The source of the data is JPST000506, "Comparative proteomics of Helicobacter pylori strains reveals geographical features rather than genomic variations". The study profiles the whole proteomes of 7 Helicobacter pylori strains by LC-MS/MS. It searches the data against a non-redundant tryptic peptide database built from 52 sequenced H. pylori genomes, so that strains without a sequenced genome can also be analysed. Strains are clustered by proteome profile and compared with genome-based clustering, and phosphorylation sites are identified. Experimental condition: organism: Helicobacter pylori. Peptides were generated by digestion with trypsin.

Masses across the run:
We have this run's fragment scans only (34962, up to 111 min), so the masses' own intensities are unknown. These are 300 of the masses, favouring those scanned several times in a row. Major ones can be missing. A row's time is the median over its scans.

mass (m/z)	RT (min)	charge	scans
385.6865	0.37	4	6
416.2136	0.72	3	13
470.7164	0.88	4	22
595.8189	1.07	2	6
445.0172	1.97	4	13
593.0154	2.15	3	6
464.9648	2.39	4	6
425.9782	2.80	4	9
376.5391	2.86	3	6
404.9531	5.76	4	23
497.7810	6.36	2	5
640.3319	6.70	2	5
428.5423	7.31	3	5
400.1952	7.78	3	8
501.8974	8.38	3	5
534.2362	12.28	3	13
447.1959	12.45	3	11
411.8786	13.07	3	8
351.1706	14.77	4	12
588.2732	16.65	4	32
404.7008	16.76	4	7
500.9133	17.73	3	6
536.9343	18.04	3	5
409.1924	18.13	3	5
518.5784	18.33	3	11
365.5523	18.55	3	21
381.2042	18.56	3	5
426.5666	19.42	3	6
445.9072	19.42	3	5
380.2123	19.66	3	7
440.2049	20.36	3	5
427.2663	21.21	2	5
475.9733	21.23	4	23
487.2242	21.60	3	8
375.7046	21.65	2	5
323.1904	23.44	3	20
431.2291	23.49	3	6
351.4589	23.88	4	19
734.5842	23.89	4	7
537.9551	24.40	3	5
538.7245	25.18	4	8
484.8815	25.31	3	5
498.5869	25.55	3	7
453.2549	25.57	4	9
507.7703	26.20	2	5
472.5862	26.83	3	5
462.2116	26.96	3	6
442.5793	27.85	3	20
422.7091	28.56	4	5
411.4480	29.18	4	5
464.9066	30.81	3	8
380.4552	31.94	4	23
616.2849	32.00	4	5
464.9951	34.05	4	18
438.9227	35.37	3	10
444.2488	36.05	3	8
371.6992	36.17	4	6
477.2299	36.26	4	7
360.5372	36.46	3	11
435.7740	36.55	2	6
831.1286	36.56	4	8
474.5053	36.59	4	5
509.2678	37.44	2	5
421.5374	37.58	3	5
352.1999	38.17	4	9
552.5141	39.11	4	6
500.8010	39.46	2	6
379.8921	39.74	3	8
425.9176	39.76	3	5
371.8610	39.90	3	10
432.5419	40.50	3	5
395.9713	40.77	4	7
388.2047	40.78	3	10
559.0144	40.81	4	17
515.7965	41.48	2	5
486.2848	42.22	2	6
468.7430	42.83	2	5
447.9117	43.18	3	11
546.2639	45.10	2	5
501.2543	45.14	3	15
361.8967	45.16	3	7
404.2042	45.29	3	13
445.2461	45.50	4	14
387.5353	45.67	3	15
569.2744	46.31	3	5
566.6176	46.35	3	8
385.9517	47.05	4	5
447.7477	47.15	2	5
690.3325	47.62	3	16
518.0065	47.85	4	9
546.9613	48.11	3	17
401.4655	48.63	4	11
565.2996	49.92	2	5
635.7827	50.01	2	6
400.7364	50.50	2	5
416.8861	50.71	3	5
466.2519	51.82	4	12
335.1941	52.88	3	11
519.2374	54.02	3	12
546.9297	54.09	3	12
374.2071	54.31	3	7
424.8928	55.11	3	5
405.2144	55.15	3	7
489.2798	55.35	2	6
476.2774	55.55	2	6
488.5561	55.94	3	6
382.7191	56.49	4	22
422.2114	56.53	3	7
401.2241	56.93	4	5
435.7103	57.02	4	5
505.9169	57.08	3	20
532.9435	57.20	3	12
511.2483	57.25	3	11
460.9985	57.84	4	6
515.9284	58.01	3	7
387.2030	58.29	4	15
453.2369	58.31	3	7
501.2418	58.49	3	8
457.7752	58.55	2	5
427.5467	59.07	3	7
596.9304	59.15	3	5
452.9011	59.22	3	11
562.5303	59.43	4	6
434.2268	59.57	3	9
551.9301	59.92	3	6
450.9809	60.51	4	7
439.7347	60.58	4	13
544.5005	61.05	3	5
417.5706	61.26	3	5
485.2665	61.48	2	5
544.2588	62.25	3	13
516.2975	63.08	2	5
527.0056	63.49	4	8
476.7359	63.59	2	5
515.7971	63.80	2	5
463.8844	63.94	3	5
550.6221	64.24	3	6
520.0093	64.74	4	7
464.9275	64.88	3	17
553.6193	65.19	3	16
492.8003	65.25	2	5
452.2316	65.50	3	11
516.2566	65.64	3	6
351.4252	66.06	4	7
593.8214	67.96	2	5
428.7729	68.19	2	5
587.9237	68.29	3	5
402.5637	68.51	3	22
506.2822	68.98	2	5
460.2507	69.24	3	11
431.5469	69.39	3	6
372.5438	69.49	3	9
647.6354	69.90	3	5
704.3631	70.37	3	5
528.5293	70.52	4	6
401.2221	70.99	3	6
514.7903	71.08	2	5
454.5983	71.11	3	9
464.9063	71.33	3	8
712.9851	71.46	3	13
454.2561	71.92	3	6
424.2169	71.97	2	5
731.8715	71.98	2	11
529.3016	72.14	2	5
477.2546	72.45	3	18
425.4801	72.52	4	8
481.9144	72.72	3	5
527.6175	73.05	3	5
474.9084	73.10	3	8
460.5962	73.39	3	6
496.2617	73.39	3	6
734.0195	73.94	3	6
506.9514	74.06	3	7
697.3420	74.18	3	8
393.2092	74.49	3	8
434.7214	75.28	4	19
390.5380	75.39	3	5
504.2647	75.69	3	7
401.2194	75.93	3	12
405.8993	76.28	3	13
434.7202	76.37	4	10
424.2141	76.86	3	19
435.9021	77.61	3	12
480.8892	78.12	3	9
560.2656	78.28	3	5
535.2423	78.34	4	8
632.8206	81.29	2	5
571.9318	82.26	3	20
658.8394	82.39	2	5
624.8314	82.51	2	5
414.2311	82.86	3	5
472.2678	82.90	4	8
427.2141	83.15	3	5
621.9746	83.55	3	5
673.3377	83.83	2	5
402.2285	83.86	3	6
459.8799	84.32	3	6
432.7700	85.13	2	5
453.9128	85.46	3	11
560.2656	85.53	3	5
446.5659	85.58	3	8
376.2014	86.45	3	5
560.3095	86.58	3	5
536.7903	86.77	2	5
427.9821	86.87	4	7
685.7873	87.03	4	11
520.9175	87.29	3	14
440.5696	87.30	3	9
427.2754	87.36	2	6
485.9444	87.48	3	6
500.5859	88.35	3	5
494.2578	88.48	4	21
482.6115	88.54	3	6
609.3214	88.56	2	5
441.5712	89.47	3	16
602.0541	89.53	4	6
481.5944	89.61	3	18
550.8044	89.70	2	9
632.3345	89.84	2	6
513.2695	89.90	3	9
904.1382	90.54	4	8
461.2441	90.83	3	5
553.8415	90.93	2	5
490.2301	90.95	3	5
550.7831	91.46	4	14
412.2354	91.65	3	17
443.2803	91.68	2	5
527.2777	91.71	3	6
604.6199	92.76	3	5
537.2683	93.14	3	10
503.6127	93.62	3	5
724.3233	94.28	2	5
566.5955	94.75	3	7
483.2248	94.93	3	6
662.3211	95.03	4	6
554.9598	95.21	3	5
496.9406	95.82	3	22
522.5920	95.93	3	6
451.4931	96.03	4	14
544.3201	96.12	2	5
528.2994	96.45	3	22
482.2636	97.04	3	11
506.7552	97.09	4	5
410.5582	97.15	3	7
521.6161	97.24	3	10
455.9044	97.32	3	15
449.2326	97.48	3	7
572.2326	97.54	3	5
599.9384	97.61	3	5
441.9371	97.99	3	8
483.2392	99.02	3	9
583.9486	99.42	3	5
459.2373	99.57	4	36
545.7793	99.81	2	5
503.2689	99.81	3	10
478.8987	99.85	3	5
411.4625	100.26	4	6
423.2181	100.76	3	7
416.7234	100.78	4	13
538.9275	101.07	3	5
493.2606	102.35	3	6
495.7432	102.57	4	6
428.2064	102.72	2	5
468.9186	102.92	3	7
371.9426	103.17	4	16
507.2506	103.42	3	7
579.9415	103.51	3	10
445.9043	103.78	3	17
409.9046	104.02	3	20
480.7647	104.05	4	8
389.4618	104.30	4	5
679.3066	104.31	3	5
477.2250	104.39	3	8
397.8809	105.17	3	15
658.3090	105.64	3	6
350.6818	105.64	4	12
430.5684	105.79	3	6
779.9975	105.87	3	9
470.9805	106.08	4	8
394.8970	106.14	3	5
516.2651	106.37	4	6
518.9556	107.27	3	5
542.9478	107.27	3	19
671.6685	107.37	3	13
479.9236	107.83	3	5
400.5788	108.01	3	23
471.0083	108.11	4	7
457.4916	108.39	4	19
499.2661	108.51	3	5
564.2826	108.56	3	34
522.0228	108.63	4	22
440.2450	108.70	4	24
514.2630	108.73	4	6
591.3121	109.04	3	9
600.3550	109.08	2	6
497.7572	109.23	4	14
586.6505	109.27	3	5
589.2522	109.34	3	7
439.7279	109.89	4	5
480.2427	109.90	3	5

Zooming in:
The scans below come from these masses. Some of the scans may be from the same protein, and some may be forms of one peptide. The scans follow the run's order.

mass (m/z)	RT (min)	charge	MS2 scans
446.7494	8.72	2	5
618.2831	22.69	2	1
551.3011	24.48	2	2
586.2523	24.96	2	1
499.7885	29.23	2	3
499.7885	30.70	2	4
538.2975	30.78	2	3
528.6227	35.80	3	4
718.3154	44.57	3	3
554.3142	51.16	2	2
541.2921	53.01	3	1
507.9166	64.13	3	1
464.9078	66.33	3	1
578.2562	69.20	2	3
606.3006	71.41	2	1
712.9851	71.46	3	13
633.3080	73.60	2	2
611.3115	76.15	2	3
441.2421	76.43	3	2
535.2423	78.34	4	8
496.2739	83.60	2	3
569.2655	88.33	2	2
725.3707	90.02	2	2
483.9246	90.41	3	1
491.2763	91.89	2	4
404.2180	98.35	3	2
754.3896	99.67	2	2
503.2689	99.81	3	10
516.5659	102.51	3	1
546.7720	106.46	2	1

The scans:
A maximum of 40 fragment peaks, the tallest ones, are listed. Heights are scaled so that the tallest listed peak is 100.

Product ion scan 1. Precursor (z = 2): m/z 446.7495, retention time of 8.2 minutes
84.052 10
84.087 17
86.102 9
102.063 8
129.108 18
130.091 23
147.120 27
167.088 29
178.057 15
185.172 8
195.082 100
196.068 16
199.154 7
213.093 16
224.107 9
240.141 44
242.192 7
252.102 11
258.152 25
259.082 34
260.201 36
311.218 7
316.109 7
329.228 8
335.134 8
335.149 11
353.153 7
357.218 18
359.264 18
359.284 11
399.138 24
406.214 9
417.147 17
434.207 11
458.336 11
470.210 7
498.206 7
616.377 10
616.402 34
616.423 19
Fragment ions:
y2: 260.20
y3: 359.26
y4: 458.34
y6: 616.40
b4-H2O: 417.15
Interpretation: EM[Oxidation]GTVVLK, high, 99%
From: Acetyl-CoA C-acetyltransferase (F7218_07425, A0A7K1P1U1)

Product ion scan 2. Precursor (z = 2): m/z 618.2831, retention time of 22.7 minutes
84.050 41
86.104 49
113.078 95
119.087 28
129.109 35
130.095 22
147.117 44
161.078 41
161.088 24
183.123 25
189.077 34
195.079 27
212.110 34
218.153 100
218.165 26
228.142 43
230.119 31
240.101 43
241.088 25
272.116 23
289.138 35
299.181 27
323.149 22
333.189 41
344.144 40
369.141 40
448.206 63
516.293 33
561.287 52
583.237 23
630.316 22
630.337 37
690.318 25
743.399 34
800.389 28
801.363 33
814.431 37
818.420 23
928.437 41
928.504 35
Fragment ions:
y2: 218.15
y4: 448.21
y5: 561.29
y6: 690.32
y7-H2O: 800.39
y7-NH3: 801.36
y8-H2O: 928.44
LDD internal: 344.14
Interpretation: GMTQQELDDAK, fairly high, 90%
From: Insulinase family protein (HG562_03620, A0AAE7TSN3)

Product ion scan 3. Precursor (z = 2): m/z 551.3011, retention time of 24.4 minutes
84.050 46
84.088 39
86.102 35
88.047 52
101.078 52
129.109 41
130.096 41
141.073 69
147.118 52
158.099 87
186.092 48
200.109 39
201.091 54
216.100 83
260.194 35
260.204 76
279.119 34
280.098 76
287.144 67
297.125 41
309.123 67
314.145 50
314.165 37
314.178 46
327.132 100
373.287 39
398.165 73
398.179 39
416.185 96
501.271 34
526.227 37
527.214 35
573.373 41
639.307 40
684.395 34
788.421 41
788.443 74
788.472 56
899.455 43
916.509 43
Fragment ions:
y2: 260.19
y3: 373.29
y7: 788.44
y8: 916.51
b3: 314.15
y6-NH3: 684.40
b3-NH3: 297.13
Interpretation: NAQSQAEILK, fairly high, 90%
From: HopQ (hopQ, Q3KRW5)

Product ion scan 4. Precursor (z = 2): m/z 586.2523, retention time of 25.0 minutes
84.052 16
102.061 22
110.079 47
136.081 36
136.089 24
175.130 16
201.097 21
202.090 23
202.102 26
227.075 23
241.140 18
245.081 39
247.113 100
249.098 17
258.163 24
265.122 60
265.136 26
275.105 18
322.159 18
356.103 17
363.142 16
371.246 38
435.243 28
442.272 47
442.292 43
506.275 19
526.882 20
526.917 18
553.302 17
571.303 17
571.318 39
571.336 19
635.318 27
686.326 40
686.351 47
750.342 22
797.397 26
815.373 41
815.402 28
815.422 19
Fragment ions:
y2: 322.16
y3: 435.24
y4: 506.28
y5: 635.32
y6: 750.34
y5-CH4SO: 571.32
y6-CH4SO: 686.35
b2-H2O: 275.11
a2: 265.12
Interpretation: EYEDEAIM[Oxidation]R, high, 99%
From: Insulinase family protein (HG562_03620, A0AAE7TSN3)

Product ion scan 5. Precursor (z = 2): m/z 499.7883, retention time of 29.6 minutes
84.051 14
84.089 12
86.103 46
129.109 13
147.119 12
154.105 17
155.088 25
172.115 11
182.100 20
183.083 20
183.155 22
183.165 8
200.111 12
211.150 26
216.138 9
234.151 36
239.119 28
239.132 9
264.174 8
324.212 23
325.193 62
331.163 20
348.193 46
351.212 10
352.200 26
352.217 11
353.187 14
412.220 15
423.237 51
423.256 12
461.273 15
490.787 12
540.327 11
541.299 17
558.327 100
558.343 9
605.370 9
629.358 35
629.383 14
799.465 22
Fragment ions:
y3: 348.19
y4: 461.27
y5: 558.33
y6: 629.36
y8: 799.47
y2-H2O: 216.14
y3-NH3: 331.16
y5-NH3: 541.30
b4-H2O: 352.20
b4-NH3: 353.19
b5-H2O: 423.24
precursor-H2O^2+: 490.79
PLNS internal: 412.22
Interpretation: QAGLAPLNSK, high, 99%
From: HopQ (hopQ, Q3KRW5)

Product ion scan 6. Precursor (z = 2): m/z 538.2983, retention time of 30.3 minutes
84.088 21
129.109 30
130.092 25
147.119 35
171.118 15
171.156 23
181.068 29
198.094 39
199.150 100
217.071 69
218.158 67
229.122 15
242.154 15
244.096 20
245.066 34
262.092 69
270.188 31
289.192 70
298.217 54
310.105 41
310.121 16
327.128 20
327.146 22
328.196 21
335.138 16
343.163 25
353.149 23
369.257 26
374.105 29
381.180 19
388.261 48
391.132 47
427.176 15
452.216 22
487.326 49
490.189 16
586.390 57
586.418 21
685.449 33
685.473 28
Fragment ions:
y3: 289.19
y4: 388.26
y5: 487.33
y6: 586.39
y7: 685.45
b3: 391.13
b4: 490.19
b3-NH3: 374.11
NEV internal: 343.16
Interpretation: M[Oxidation]NEVVVVAAK, high, 99%
From: Acetyl-CoA C-acetyltransferase (F7218_07425, A0A7K1P1U1)

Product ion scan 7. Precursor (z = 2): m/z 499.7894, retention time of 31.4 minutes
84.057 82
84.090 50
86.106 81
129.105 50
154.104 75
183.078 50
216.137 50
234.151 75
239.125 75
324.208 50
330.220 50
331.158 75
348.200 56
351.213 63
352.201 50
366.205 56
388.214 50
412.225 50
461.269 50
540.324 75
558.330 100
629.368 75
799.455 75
The same precursor as scan 5, but 2 min later. Shared peaks include that scan's y4, y5, y6 and y8.
Fragment ions:
y4: 461.27
y5: 558.33
y6: 629.37
y8: 799.46
y2-H2O: 216.14
y3-NH3: 331.16
y5-H2O: 540.32
b2-NH3: 183.08
b4-H2O: 352.20
Interpretation: QAGLAPLNSK, fairly high, 90%
From: HopQ (hopQ, Q3KRW5)

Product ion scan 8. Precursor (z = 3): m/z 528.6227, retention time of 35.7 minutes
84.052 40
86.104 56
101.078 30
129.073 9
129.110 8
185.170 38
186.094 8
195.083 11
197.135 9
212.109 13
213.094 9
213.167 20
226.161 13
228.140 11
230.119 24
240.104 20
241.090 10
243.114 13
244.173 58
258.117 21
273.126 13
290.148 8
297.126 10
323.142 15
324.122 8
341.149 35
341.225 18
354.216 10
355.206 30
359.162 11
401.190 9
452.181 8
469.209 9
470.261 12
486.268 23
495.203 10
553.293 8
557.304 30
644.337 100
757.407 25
Fragment ions:
y4: 486.27
y5: 557.30
y6: 644.34
b4: 470.26
y3-H2O: 354.22
b5-H2O: 553.29
Interpretation: IVQETQQLSANQPK, fairly high, 90%
From: HopQ (hopQ, Q3KRW5)

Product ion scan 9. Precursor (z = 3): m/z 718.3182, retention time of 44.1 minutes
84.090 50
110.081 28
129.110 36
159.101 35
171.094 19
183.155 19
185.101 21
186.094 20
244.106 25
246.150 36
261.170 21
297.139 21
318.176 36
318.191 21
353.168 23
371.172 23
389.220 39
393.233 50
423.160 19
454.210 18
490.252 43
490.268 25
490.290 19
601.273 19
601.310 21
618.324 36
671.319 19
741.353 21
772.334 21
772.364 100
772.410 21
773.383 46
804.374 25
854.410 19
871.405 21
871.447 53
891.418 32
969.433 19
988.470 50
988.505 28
Fragment ions:
y4: 318.18
y5: 389.22
y6: 490.27
y7: 618.32
y9: 891.42
y10: 988.47
Interpretation: SSSNGM[Oxidation]ANNANTPSWQTAGGGK, fairly high, 90%
From: a variant or close relative of HopQ (hopQ, Q3KRW5)

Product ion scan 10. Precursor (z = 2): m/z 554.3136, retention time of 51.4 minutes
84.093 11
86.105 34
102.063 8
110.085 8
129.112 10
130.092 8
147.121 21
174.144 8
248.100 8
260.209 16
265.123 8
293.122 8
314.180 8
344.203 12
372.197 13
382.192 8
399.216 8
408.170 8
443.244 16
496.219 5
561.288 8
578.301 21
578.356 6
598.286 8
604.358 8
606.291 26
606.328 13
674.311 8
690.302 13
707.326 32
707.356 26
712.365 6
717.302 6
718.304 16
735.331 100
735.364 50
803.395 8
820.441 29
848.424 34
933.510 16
Fragment ions:
b3: 372.20
b4: 443.24
b5: 606.29
b6: 735.33
b7: 848.42
y7-NH3: 820.44
y8-H2O: 933.51
b6-NH3: 718.30
a1: 129.11
a3: 344.20
a5: 578.30
Interpretation: RNTAYEILK, fairly high, 95%
From: Cyclic dehypoxanthine futalosine synthase (mqnC, A0AB74KMV3)

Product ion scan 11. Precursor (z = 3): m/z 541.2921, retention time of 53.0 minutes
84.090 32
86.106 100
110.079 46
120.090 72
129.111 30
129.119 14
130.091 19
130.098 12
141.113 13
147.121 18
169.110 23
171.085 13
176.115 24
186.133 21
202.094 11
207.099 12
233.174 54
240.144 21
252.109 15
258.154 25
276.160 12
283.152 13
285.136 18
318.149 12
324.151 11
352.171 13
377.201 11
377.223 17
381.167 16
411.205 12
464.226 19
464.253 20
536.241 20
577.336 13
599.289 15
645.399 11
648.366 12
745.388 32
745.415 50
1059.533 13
Fragment ions:
y2: 276.16
y3: 377.20
y4: 464.23
y6: 648.37
y7: 745.42
Interpretation: IFTSNGKEPAISTEK, fairly high, 90%
From: L-lactate permease (HG562_00650, A0AAE7TS46)

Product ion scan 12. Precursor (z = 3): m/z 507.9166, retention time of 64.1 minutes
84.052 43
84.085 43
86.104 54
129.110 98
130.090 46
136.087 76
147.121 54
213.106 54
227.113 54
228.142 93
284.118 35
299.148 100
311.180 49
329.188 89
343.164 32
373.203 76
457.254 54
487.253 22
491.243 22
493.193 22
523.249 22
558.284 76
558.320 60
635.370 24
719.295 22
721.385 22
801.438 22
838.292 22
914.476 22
Fragment ions:
y3: 373.20
y4: 487.25
y5: 558.28
y9^2+: 523.25
b3: 329.19
Interpretation: VQTM[Oxidation]MQDLANPEK picked at isotope +1, low, 50% / VQTMM[Oxidation]QDLANPEK picked at isotope +1, very low, 10% / other, low, 40%
These differ only in where the modification sits.
From: Translation initiation factor IF-3 (infC, P55973), if the peptide is right

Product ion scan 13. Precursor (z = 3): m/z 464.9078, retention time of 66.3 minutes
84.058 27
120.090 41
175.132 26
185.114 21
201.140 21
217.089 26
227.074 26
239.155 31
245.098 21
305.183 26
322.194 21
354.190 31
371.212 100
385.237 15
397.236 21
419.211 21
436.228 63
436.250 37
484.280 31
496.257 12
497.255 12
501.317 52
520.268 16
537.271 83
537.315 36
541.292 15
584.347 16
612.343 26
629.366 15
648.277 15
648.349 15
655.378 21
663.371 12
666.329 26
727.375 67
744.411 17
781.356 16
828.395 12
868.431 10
Fragment ions:
y4: 436.23
y5: 537.27
y6: 666.33
y7: 781.36
b4: 484.28
b5: 612.34
b6: 727.38
y4-NH3: 419.21
b2-NH3: 239.16
a5: 584.35
Interpretation: VRDLQDETGGFR, fairly high, 90%
From: Cyclic dehypoxanthine futalosine synthase (mqnC, A0AB74KMV3)

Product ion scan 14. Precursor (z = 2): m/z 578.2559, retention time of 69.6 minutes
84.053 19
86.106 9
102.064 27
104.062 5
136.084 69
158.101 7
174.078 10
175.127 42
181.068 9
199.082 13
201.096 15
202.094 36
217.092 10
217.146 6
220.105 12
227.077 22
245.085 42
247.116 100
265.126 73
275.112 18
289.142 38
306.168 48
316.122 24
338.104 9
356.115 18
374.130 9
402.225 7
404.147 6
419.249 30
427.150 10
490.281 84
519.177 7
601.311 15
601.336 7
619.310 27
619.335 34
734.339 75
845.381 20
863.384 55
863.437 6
Against scan 4, the neutral mass is about 15.99 Da lighter. Moved by the same mass: that scan's y3 to 419.25, y4 to 490.28, y5 to 619.34, y6 to 734.34.
Fragment ions:
y3: 419.25
y4: 490.28
y5: 619.34
y6: 734.34
y7: 863.38
y3-NH3: 402.23
y5-H2O: 601.31
y7-H2O: 845.38
b3-H2O: 404.15
b4-H2O: 519.18
Interpretation: EYEDEAIMR, high, 99%
From: Insulinase family protein (HG562_03620, A0AAE7TSN3)

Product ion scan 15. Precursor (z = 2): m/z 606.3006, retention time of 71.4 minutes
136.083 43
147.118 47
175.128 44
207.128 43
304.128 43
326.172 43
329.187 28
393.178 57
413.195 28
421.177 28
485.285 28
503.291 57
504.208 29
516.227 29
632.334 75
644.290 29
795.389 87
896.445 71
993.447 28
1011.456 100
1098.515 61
Fragment ions:
y4: 503.29
y5: 632.33
y6: 795.39
y7: 896.45
y8: 1011.46
y9: 1098.52
y4-H2O: 485.29
y8-H2O: 993.45
Interpretation: LSDTYEQLSR, high, 99%
From: HopQ (hopQ, Q3KRW5)

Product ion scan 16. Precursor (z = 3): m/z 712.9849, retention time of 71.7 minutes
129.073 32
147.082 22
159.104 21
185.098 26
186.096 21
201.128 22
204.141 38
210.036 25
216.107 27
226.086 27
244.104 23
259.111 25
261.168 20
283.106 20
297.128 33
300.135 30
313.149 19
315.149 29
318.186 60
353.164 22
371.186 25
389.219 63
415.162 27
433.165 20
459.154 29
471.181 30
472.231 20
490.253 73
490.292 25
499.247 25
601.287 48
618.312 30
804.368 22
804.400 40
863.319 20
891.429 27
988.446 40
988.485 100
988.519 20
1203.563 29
Against scan 9, this peptide measures about 16.00 Da lighter. Recurring here: scan 9's y5, y7, y9 and y10.
Fragment ions:
y5: 389.22
y6: 490.25
y7: 618.31
y8: 804.40
y9: 891.43
y10: 988.49
y12: 1203.56
b5: 433.17
b9: 863.32
y7-NH3: 601.29
b5-H2O: 415.16
NTP internal: 313.15
Interpretation: SSSNGMANNANTPSWQTAGGGK, fairly high, 90%
From: a variant or close relative of HopQ (hopQ, Q3KRW5)

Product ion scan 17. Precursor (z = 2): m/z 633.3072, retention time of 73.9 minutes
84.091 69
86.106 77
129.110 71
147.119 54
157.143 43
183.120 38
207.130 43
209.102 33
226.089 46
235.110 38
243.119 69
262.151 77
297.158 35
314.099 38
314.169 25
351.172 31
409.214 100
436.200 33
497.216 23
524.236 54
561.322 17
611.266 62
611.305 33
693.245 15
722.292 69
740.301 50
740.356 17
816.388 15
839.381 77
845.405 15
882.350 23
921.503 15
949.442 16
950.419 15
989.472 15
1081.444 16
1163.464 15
Fragment ions:
y3: 409.21
y4: 524.24
y5: 611.27
y6: 740.30
y7: 839.38
y6-H2O: 722.29
y8-H2O: 949.44
y8-NH3: 950.42
Interpretation: LANQVESDFDK, high, 99%
From: HopQ (hopQ, Q3KRW5) (or a close relative)

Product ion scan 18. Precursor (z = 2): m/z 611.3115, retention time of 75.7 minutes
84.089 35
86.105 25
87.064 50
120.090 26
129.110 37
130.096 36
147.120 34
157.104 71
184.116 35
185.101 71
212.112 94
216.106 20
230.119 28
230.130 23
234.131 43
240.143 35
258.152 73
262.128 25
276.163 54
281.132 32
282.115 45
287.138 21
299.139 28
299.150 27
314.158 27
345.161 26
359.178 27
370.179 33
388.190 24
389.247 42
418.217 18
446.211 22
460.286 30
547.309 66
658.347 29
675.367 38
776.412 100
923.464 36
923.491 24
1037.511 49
Fragment ions:
y3: 389.25
y5: 547.31
y6: 675.37
y7: 776.41
y8: 923.49
y9: 1037.51
b3: 299.14
b4: 446.21
y6-NH3: 658.35
QSA internal: 287.14
Interpretation: SPNFTQSALEK, high, 99%
From: Insulinase family protein (HG562_03620, A0AAE7TSN3)

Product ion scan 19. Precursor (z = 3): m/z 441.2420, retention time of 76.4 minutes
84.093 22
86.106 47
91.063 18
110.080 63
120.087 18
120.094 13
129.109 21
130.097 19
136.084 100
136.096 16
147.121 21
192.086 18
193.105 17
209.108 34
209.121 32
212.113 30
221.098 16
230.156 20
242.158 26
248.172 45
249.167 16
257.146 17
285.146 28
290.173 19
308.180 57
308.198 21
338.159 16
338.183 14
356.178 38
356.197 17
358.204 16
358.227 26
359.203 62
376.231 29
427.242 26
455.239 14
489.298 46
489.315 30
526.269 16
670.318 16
Fragment ions:
y4: 489.30
b4: 455.24
b5: 526.27
b7: 670.32
y3-H2O: 358.20
a4: 427.24
Interpretation: VAHFASGYLQTK, fairly high, 90%
From: Insulinase family protein (HG562_03620, A0AAE7TSN3)

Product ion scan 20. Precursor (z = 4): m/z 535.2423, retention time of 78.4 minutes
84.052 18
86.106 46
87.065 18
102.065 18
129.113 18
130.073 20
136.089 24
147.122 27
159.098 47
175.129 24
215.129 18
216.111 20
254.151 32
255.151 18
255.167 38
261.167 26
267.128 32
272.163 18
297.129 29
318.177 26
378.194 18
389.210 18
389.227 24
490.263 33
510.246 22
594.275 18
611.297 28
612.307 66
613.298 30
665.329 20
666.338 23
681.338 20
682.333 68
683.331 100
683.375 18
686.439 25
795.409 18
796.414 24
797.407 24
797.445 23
Fragment ions:
y4: 318.18
y5: 389.21
y6: 490.26
Interpretation: SSSN[Deamidated]GMANNANTPSWQTAGGGK, very low, 25% / SSSNGMANNANTPSWQTAGGGK picked at isotope +1, very low, 15% / SSSNGMANNAN[Deamidated]TPSWQTAGGGK, very low, 5% / SSSNGMAN[Deamidated]NANTPSWQTAGGGK, very low, 5% / other, low, 50%
Deamidation and a 13C precursor both add about 1 Da.
From: a variant or close relative of HopQ (hopQ, Q3KRW5), if the peptide is right

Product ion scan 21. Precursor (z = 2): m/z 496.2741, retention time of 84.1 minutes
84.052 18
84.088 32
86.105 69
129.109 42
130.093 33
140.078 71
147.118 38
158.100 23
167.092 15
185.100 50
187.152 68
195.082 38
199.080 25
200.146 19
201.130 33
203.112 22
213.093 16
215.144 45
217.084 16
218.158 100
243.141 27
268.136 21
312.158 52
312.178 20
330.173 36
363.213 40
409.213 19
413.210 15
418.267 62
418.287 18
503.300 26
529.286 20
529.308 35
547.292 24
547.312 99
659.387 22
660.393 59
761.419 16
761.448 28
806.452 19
Fragment ions:
y4: 418.27
y5: 547.31
y6: 660.39
y7: 761.45
y5-H2O: 529.31
Interpretation: ETTLESLAK, high, 99%
From: Acetyl-CoA C-acetyltransferase (F7218_07425, A0A7K1P1U1)

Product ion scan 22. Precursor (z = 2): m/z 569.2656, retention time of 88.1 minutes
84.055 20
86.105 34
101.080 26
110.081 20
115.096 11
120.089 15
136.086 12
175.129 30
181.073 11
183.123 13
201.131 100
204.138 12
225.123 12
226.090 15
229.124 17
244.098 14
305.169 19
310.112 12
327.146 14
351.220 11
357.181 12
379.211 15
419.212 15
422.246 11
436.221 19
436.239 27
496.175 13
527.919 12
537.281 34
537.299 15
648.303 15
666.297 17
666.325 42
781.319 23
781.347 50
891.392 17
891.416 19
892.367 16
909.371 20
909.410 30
Relative to scan 13, the neutral mass is about 255.18 Da lighter. Shared peaks include scan 13's y5, y6 and y7.
Fragment ions:
y3: 379.21
y5: 537.28
y6: 666.33
y7: 781.35
y8: 909.41
b3: 357.18
y4-NH3: 419.21
y8-H2O: 891.39
Interpretation: DLQDETGGFR, high, 99%
From: Cyclic dehypoxanthine futalosine synthase (mqnC, A0AB74KMV3)

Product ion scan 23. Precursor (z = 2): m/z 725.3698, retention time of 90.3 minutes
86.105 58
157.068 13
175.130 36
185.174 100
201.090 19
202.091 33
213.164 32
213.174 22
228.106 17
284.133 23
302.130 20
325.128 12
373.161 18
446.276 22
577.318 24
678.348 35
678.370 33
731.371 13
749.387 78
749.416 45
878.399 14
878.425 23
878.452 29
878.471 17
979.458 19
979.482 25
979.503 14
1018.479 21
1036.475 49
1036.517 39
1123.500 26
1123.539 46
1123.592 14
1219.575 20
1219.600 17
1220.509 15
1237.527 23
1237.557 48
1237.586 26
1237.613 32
Fragment ions:
y4: 446.28
y5: 577.32
y6: 678.37
y7: 749.39
y8: 878.45
y9: 979.48
y10: 1036.52
y11: 1123.54
y12: 1237.59
b2: 213.16
y10-H2O: 1018.48
y12-H2O: 1219.58
Interpretation: LVNSGTEATMSAIR, high, 99%
From: Glutamate-1-semialdehyde 2,1-aminomutase (hemL, Q9ZMD0)

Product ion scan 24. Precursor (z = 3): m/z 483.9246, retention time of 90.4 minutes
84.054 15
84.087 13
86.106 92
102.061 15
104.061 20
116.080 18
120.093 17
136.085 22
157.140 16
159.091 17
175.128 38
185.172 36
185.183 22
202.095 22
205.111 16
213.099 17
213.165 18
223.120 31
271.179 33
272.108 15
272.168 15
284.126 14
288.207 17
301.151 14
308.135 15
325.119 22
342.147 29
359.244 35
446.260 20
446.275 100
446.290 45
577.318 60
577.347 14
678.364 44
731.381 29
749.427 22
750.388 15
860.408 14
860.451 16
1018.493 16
The same neutral mass as scan 23, in a different charge state and at about the same time. Shared peaks include that scan's b2, y4, y5 and y6.
Fragment ions:
y2: 288.21
y3: 359.24
y4: 446.28
y5: 577.32
y6: 678.36
b2: 213.17
y2-NH3: 271.18
y7-H2O: 731.38
y8-H2O: 860.45
y10-H2O: 1018.49
Interpretation: LVNSGTEATMSAIR, fairly high, 90%
From: Glutamate-1-semialdehyde 2,1-aminomutase (hemL, Q9ZMD0)

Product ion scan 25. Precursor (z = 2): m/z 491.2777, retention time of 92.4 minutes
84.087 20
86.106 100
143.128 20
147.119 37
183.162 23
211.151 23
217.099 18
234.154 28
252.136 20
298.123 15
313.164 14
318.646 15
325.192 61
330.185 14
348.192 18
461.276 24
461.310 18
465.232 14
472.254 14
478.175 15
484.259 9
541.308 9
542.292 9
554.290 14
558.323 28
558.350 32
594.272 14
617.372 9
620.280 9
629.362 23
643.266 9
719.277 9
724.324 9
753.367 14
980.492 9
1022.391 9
Against scan 5, this peptide measures about 17.02 Da lighter. Recurring here: scan 5's y3, y4, y5 and y6.
Fragment ions:
y3: 348.19
y4: 461.28
y5: 558.32
y6: 629.36
y5-NH3: 541.31
Interpretation: [Gln->pyro-Glu]-QAGLAPLNSK, fairly high, 90%
From: HopQ (hopQ, Q3KRW5)

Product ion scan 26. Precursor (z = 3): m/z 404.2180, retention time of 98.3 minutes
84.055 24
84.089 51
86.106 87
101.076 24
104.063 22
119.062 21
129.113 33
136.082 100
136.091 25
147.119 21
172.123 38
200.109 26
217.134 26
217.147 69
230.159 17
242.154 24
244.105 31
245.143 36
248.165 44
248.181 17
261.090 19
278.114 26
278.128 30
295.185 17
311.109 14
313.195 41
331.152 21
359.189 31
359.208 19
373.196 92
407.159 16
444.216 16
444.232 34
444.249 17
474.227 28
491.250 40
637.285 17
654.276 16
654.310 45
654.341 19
Fragment ions:
y2: 248.17
y4: 491.25
y5: 654.31
b3: 373.20
b4: 444.23
y3-H2O: 359.19
y4-NH3: 474.23
y5-NH3: 637.29
a2: 217.13
YNE internal: 407.16
Interpretation: MLQAIYNETK, high, 98%
From: Ribosome-recycling factor (frr, P56398)

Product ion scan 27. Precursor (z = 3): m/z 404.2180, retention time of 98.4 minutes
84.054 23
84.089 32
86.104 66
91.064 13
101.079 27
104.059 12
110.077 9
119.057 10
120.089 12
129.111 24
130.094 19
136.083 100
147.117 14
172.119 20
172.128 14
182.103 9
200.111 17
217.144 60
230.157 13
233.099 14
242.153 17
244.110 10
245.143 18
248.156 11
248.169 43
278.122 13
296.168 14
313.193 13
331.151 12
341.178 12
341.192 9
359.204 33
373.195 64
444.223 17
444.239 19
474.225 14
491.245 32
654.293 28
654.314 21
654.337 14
The same precursor as scan 26 and at about the same time. Shared peaks include that scan's b3, b4, y4 and y5.
Fragment ions:
y2: 248.16
y4: 491.25
y5: 654.31
b3: 373.20
b4: 444.22
y4-NH3: 474.23
Interpretation: MLQAIYNETK, fairly high, 95%
From: Ribosome-recycling factor (frr, P56398)

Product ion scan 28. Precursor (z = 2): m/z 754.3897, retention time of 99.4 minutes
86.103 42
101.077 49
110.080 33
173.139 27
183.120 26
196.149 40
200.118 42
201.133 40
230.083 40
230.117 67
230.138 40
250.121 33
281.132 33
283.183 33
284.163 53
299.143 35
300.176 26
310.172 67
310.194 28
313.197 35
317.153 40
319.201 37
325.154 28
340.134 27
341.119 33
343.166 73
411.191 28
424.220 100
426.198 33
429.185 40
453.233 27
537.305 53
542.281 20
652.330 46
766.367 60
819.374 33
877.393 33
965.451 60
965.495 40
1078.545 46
Fragment ions:
y2: 310.17
y3: 424.22
y4: 537.31
y5: 652.33
y6: 766.37
y8: 965.45
y9: 1078.55
y7-NH3: 877.39
b3-H2O: 284.16
Interpretation: LSTQIAQNDINYK, high, 99%
From: Translation initiation factor IF-3 (infC, P55973)

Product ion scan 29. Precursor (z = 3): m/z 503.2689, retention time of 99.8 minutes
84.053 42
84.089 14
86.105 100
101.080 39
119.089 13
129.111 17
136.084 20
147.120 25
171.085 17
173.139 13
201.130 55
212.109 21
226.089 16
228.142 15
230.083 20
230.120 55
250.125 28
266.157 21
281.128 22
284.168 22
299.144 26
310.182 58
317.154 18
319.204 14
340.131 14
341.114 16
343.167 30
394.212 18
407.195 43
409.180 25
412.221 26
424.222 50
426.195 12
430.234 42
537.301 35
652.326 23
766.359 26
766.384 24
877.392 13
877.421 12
Same neutral mass as scan 28, at another charge and at about the same time. Shared peaks include that scan's y3, y4, y5 and y6.
Fragment ions:
y2: 310.18
y3: 424.22
y4: 537.30
y5: 652.33
y6: 766.38
b4: 430.23
y3-NH3: 407.20
y7-NH3: 877.39
b3-H2O: 284.17
b4-H2O: 412.22
Interpretation: LSTQIAQNDINYK, high, 99%
From: Translation initiation factor IF-3 (infC, P55973)

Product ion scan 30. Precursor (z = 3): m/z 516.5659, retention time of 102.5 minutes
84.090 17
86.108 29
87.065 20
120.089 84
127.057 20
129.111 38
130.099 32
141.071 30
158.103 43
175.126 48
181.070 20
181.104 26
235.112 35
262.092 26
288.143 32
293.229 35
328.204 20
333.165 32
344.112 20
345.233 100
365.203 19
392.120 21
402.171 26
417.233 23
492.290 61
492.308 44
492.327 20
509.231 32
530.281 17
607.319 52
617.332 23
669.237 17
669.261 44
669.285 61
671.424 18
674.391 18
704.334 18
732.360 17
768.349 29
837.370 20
Fragment ions:
y5: 509.23
y6: 669.26
y7: 768.35
b4-H2O: 402.17
Interpretation: NAFSVNM[Oxidation]VC[Carbamidomethyl]GSSMK, low, 60% / other, low, 40%
From: Acetyl-CoA C-acetyltransferase (F7218_07425, A0A7K1P1U1), if the peptide is right

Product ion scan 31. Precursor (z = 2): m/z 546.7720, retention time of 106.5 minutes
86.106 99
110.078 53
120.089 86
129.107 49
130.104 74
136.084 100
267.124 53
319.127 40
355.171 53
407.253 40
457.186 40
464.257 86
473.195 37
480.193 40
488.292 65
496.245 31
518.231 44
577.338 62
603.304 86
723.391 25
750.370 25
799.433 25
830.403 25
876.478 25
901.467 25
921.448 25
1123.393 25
Fragment ions: -
Interpretation: no reliable match

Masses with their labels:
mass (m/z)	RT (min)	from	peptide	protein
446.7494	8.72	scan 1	EM[Oxidation]GTVVLK	Acetyl-CoA C-acetyltransferase (A0A7K1P1U1)
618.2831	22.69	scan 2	GMTQQELDDAK	Insulinase family protein (A0AAE7TSN3)
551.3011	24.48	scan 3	NAQSQAEILK	hopQ
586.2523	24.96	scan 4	EYEDEAIM[Oxidation]R	Insulinase family protein (A0AAE7TSN3)
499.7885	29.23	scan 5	QAGLAPLNSK	hopQ
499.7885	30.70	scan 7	QAGLAPLNSK	hopQ
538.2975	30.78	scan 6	M[Oxidation]NEVVVVAAK	Acetyl-CoA C-acetyltransferase (A0A7K1P1U1)
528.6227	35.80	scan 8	IVQETQQLSANQPK	hopQ
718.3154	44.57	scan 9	SSSNGM[Oxidation]ANNANTPSWQTAGGGK	a variant or close relative of hopQ
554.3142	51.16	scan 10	RNTAYEILK	mqnC
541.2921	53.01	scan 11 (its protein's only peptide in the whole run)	IFTSNGKEPAISTEK	L-lactate permease (A0AAE7TS46) (rests on one peptide)
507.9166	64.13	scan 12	VQTM[Oxidation]MQDLANPEK picked at isotope +1 (only a guess)	infC, if the peptide is right
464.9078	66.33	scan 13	VRDLQDETGGFR	mqnC
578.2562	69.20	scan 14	EYEDEAIMR	Insulinase family protein (A0AAE7TSN3)
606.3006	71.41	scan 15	LSDTYEQLSR	hopQ
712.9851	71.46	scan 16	SSSNGMANNANTPSWQTAGGGK	a variant or close relative of hopQ
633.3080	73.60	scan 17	LANQVESDFDK	hopQ (or a close relative)
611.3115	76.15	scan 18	SPNFTQSALEK	Insulinase family protein (A0AAE7TSN3)
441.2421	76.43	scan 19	VAHFASGYLQTK	Insulinase family protein (A0AAE7TSN3)
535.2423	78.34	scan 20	SSSN[Deamidated]GMANNANTPSWQTAGGGK (only a guess)	a variant or close relative of hopQ, if the peptide is right
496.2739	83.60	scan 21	ETTLESLAK	Acetyl-CoA C-acetyltransferase (A0A7K1P1U1)
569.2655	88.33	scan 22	DLQDETGGFR	mqnC
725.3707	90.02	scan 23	LVNSGTEATMSAIR	hemL
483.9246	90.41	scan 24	LVNSGTEATMSAIR	hemL
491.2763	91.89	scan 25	[Gln->pyro-Glu]-QAGLAPLNSK	hopQ
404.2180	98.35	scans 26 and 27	MLQAIYNETK	frr
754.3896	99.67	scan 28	LSTQIAQNDINYK	infC
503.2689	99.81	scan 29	LSTQIAQNDINYK	infC
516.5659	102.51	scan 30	NAFSVNM[Oxidation]VC[Carbamidomethyl]GSSMK (uncertain)	Acetyl-CoA C-acetyltransferase (A0A7K1P1U1), if the peptide is right
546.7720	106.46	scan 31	unknown	-

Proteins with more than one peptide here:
- Scans 1, 6 and 21: 3 peptides of Acetyl-CoA C-acetyltransferase (F7218_07425, A0A7K1P1U1). These scans cover residues 1-10, 28-35 and 221-229 of its 391 residues. Scan 30 may belong here too.
- Scans 2, 4, 14, 18 and 19: 4 peptides of Insulinase family protein (HG562_03620, A0AAE7TSN3). These scans cover residues 113-121, 128-138, 315-326 and 348-358 of its 432 residues.
- Scans 3, 5, 7, 8, 9, 15, 16, 17 and 25: 6 peptides of HopQ (hopQ, Q3KRW5) or of its close relatives. Scan 20 may belong here too.
- Scans 10, 13 and 22: 3 peptides of Cyclic dehypoxanthine futalosine synthase (mqnC, A0AB74KMV3). These scans cover residues 249-260 and 367-375 of its 383 residues.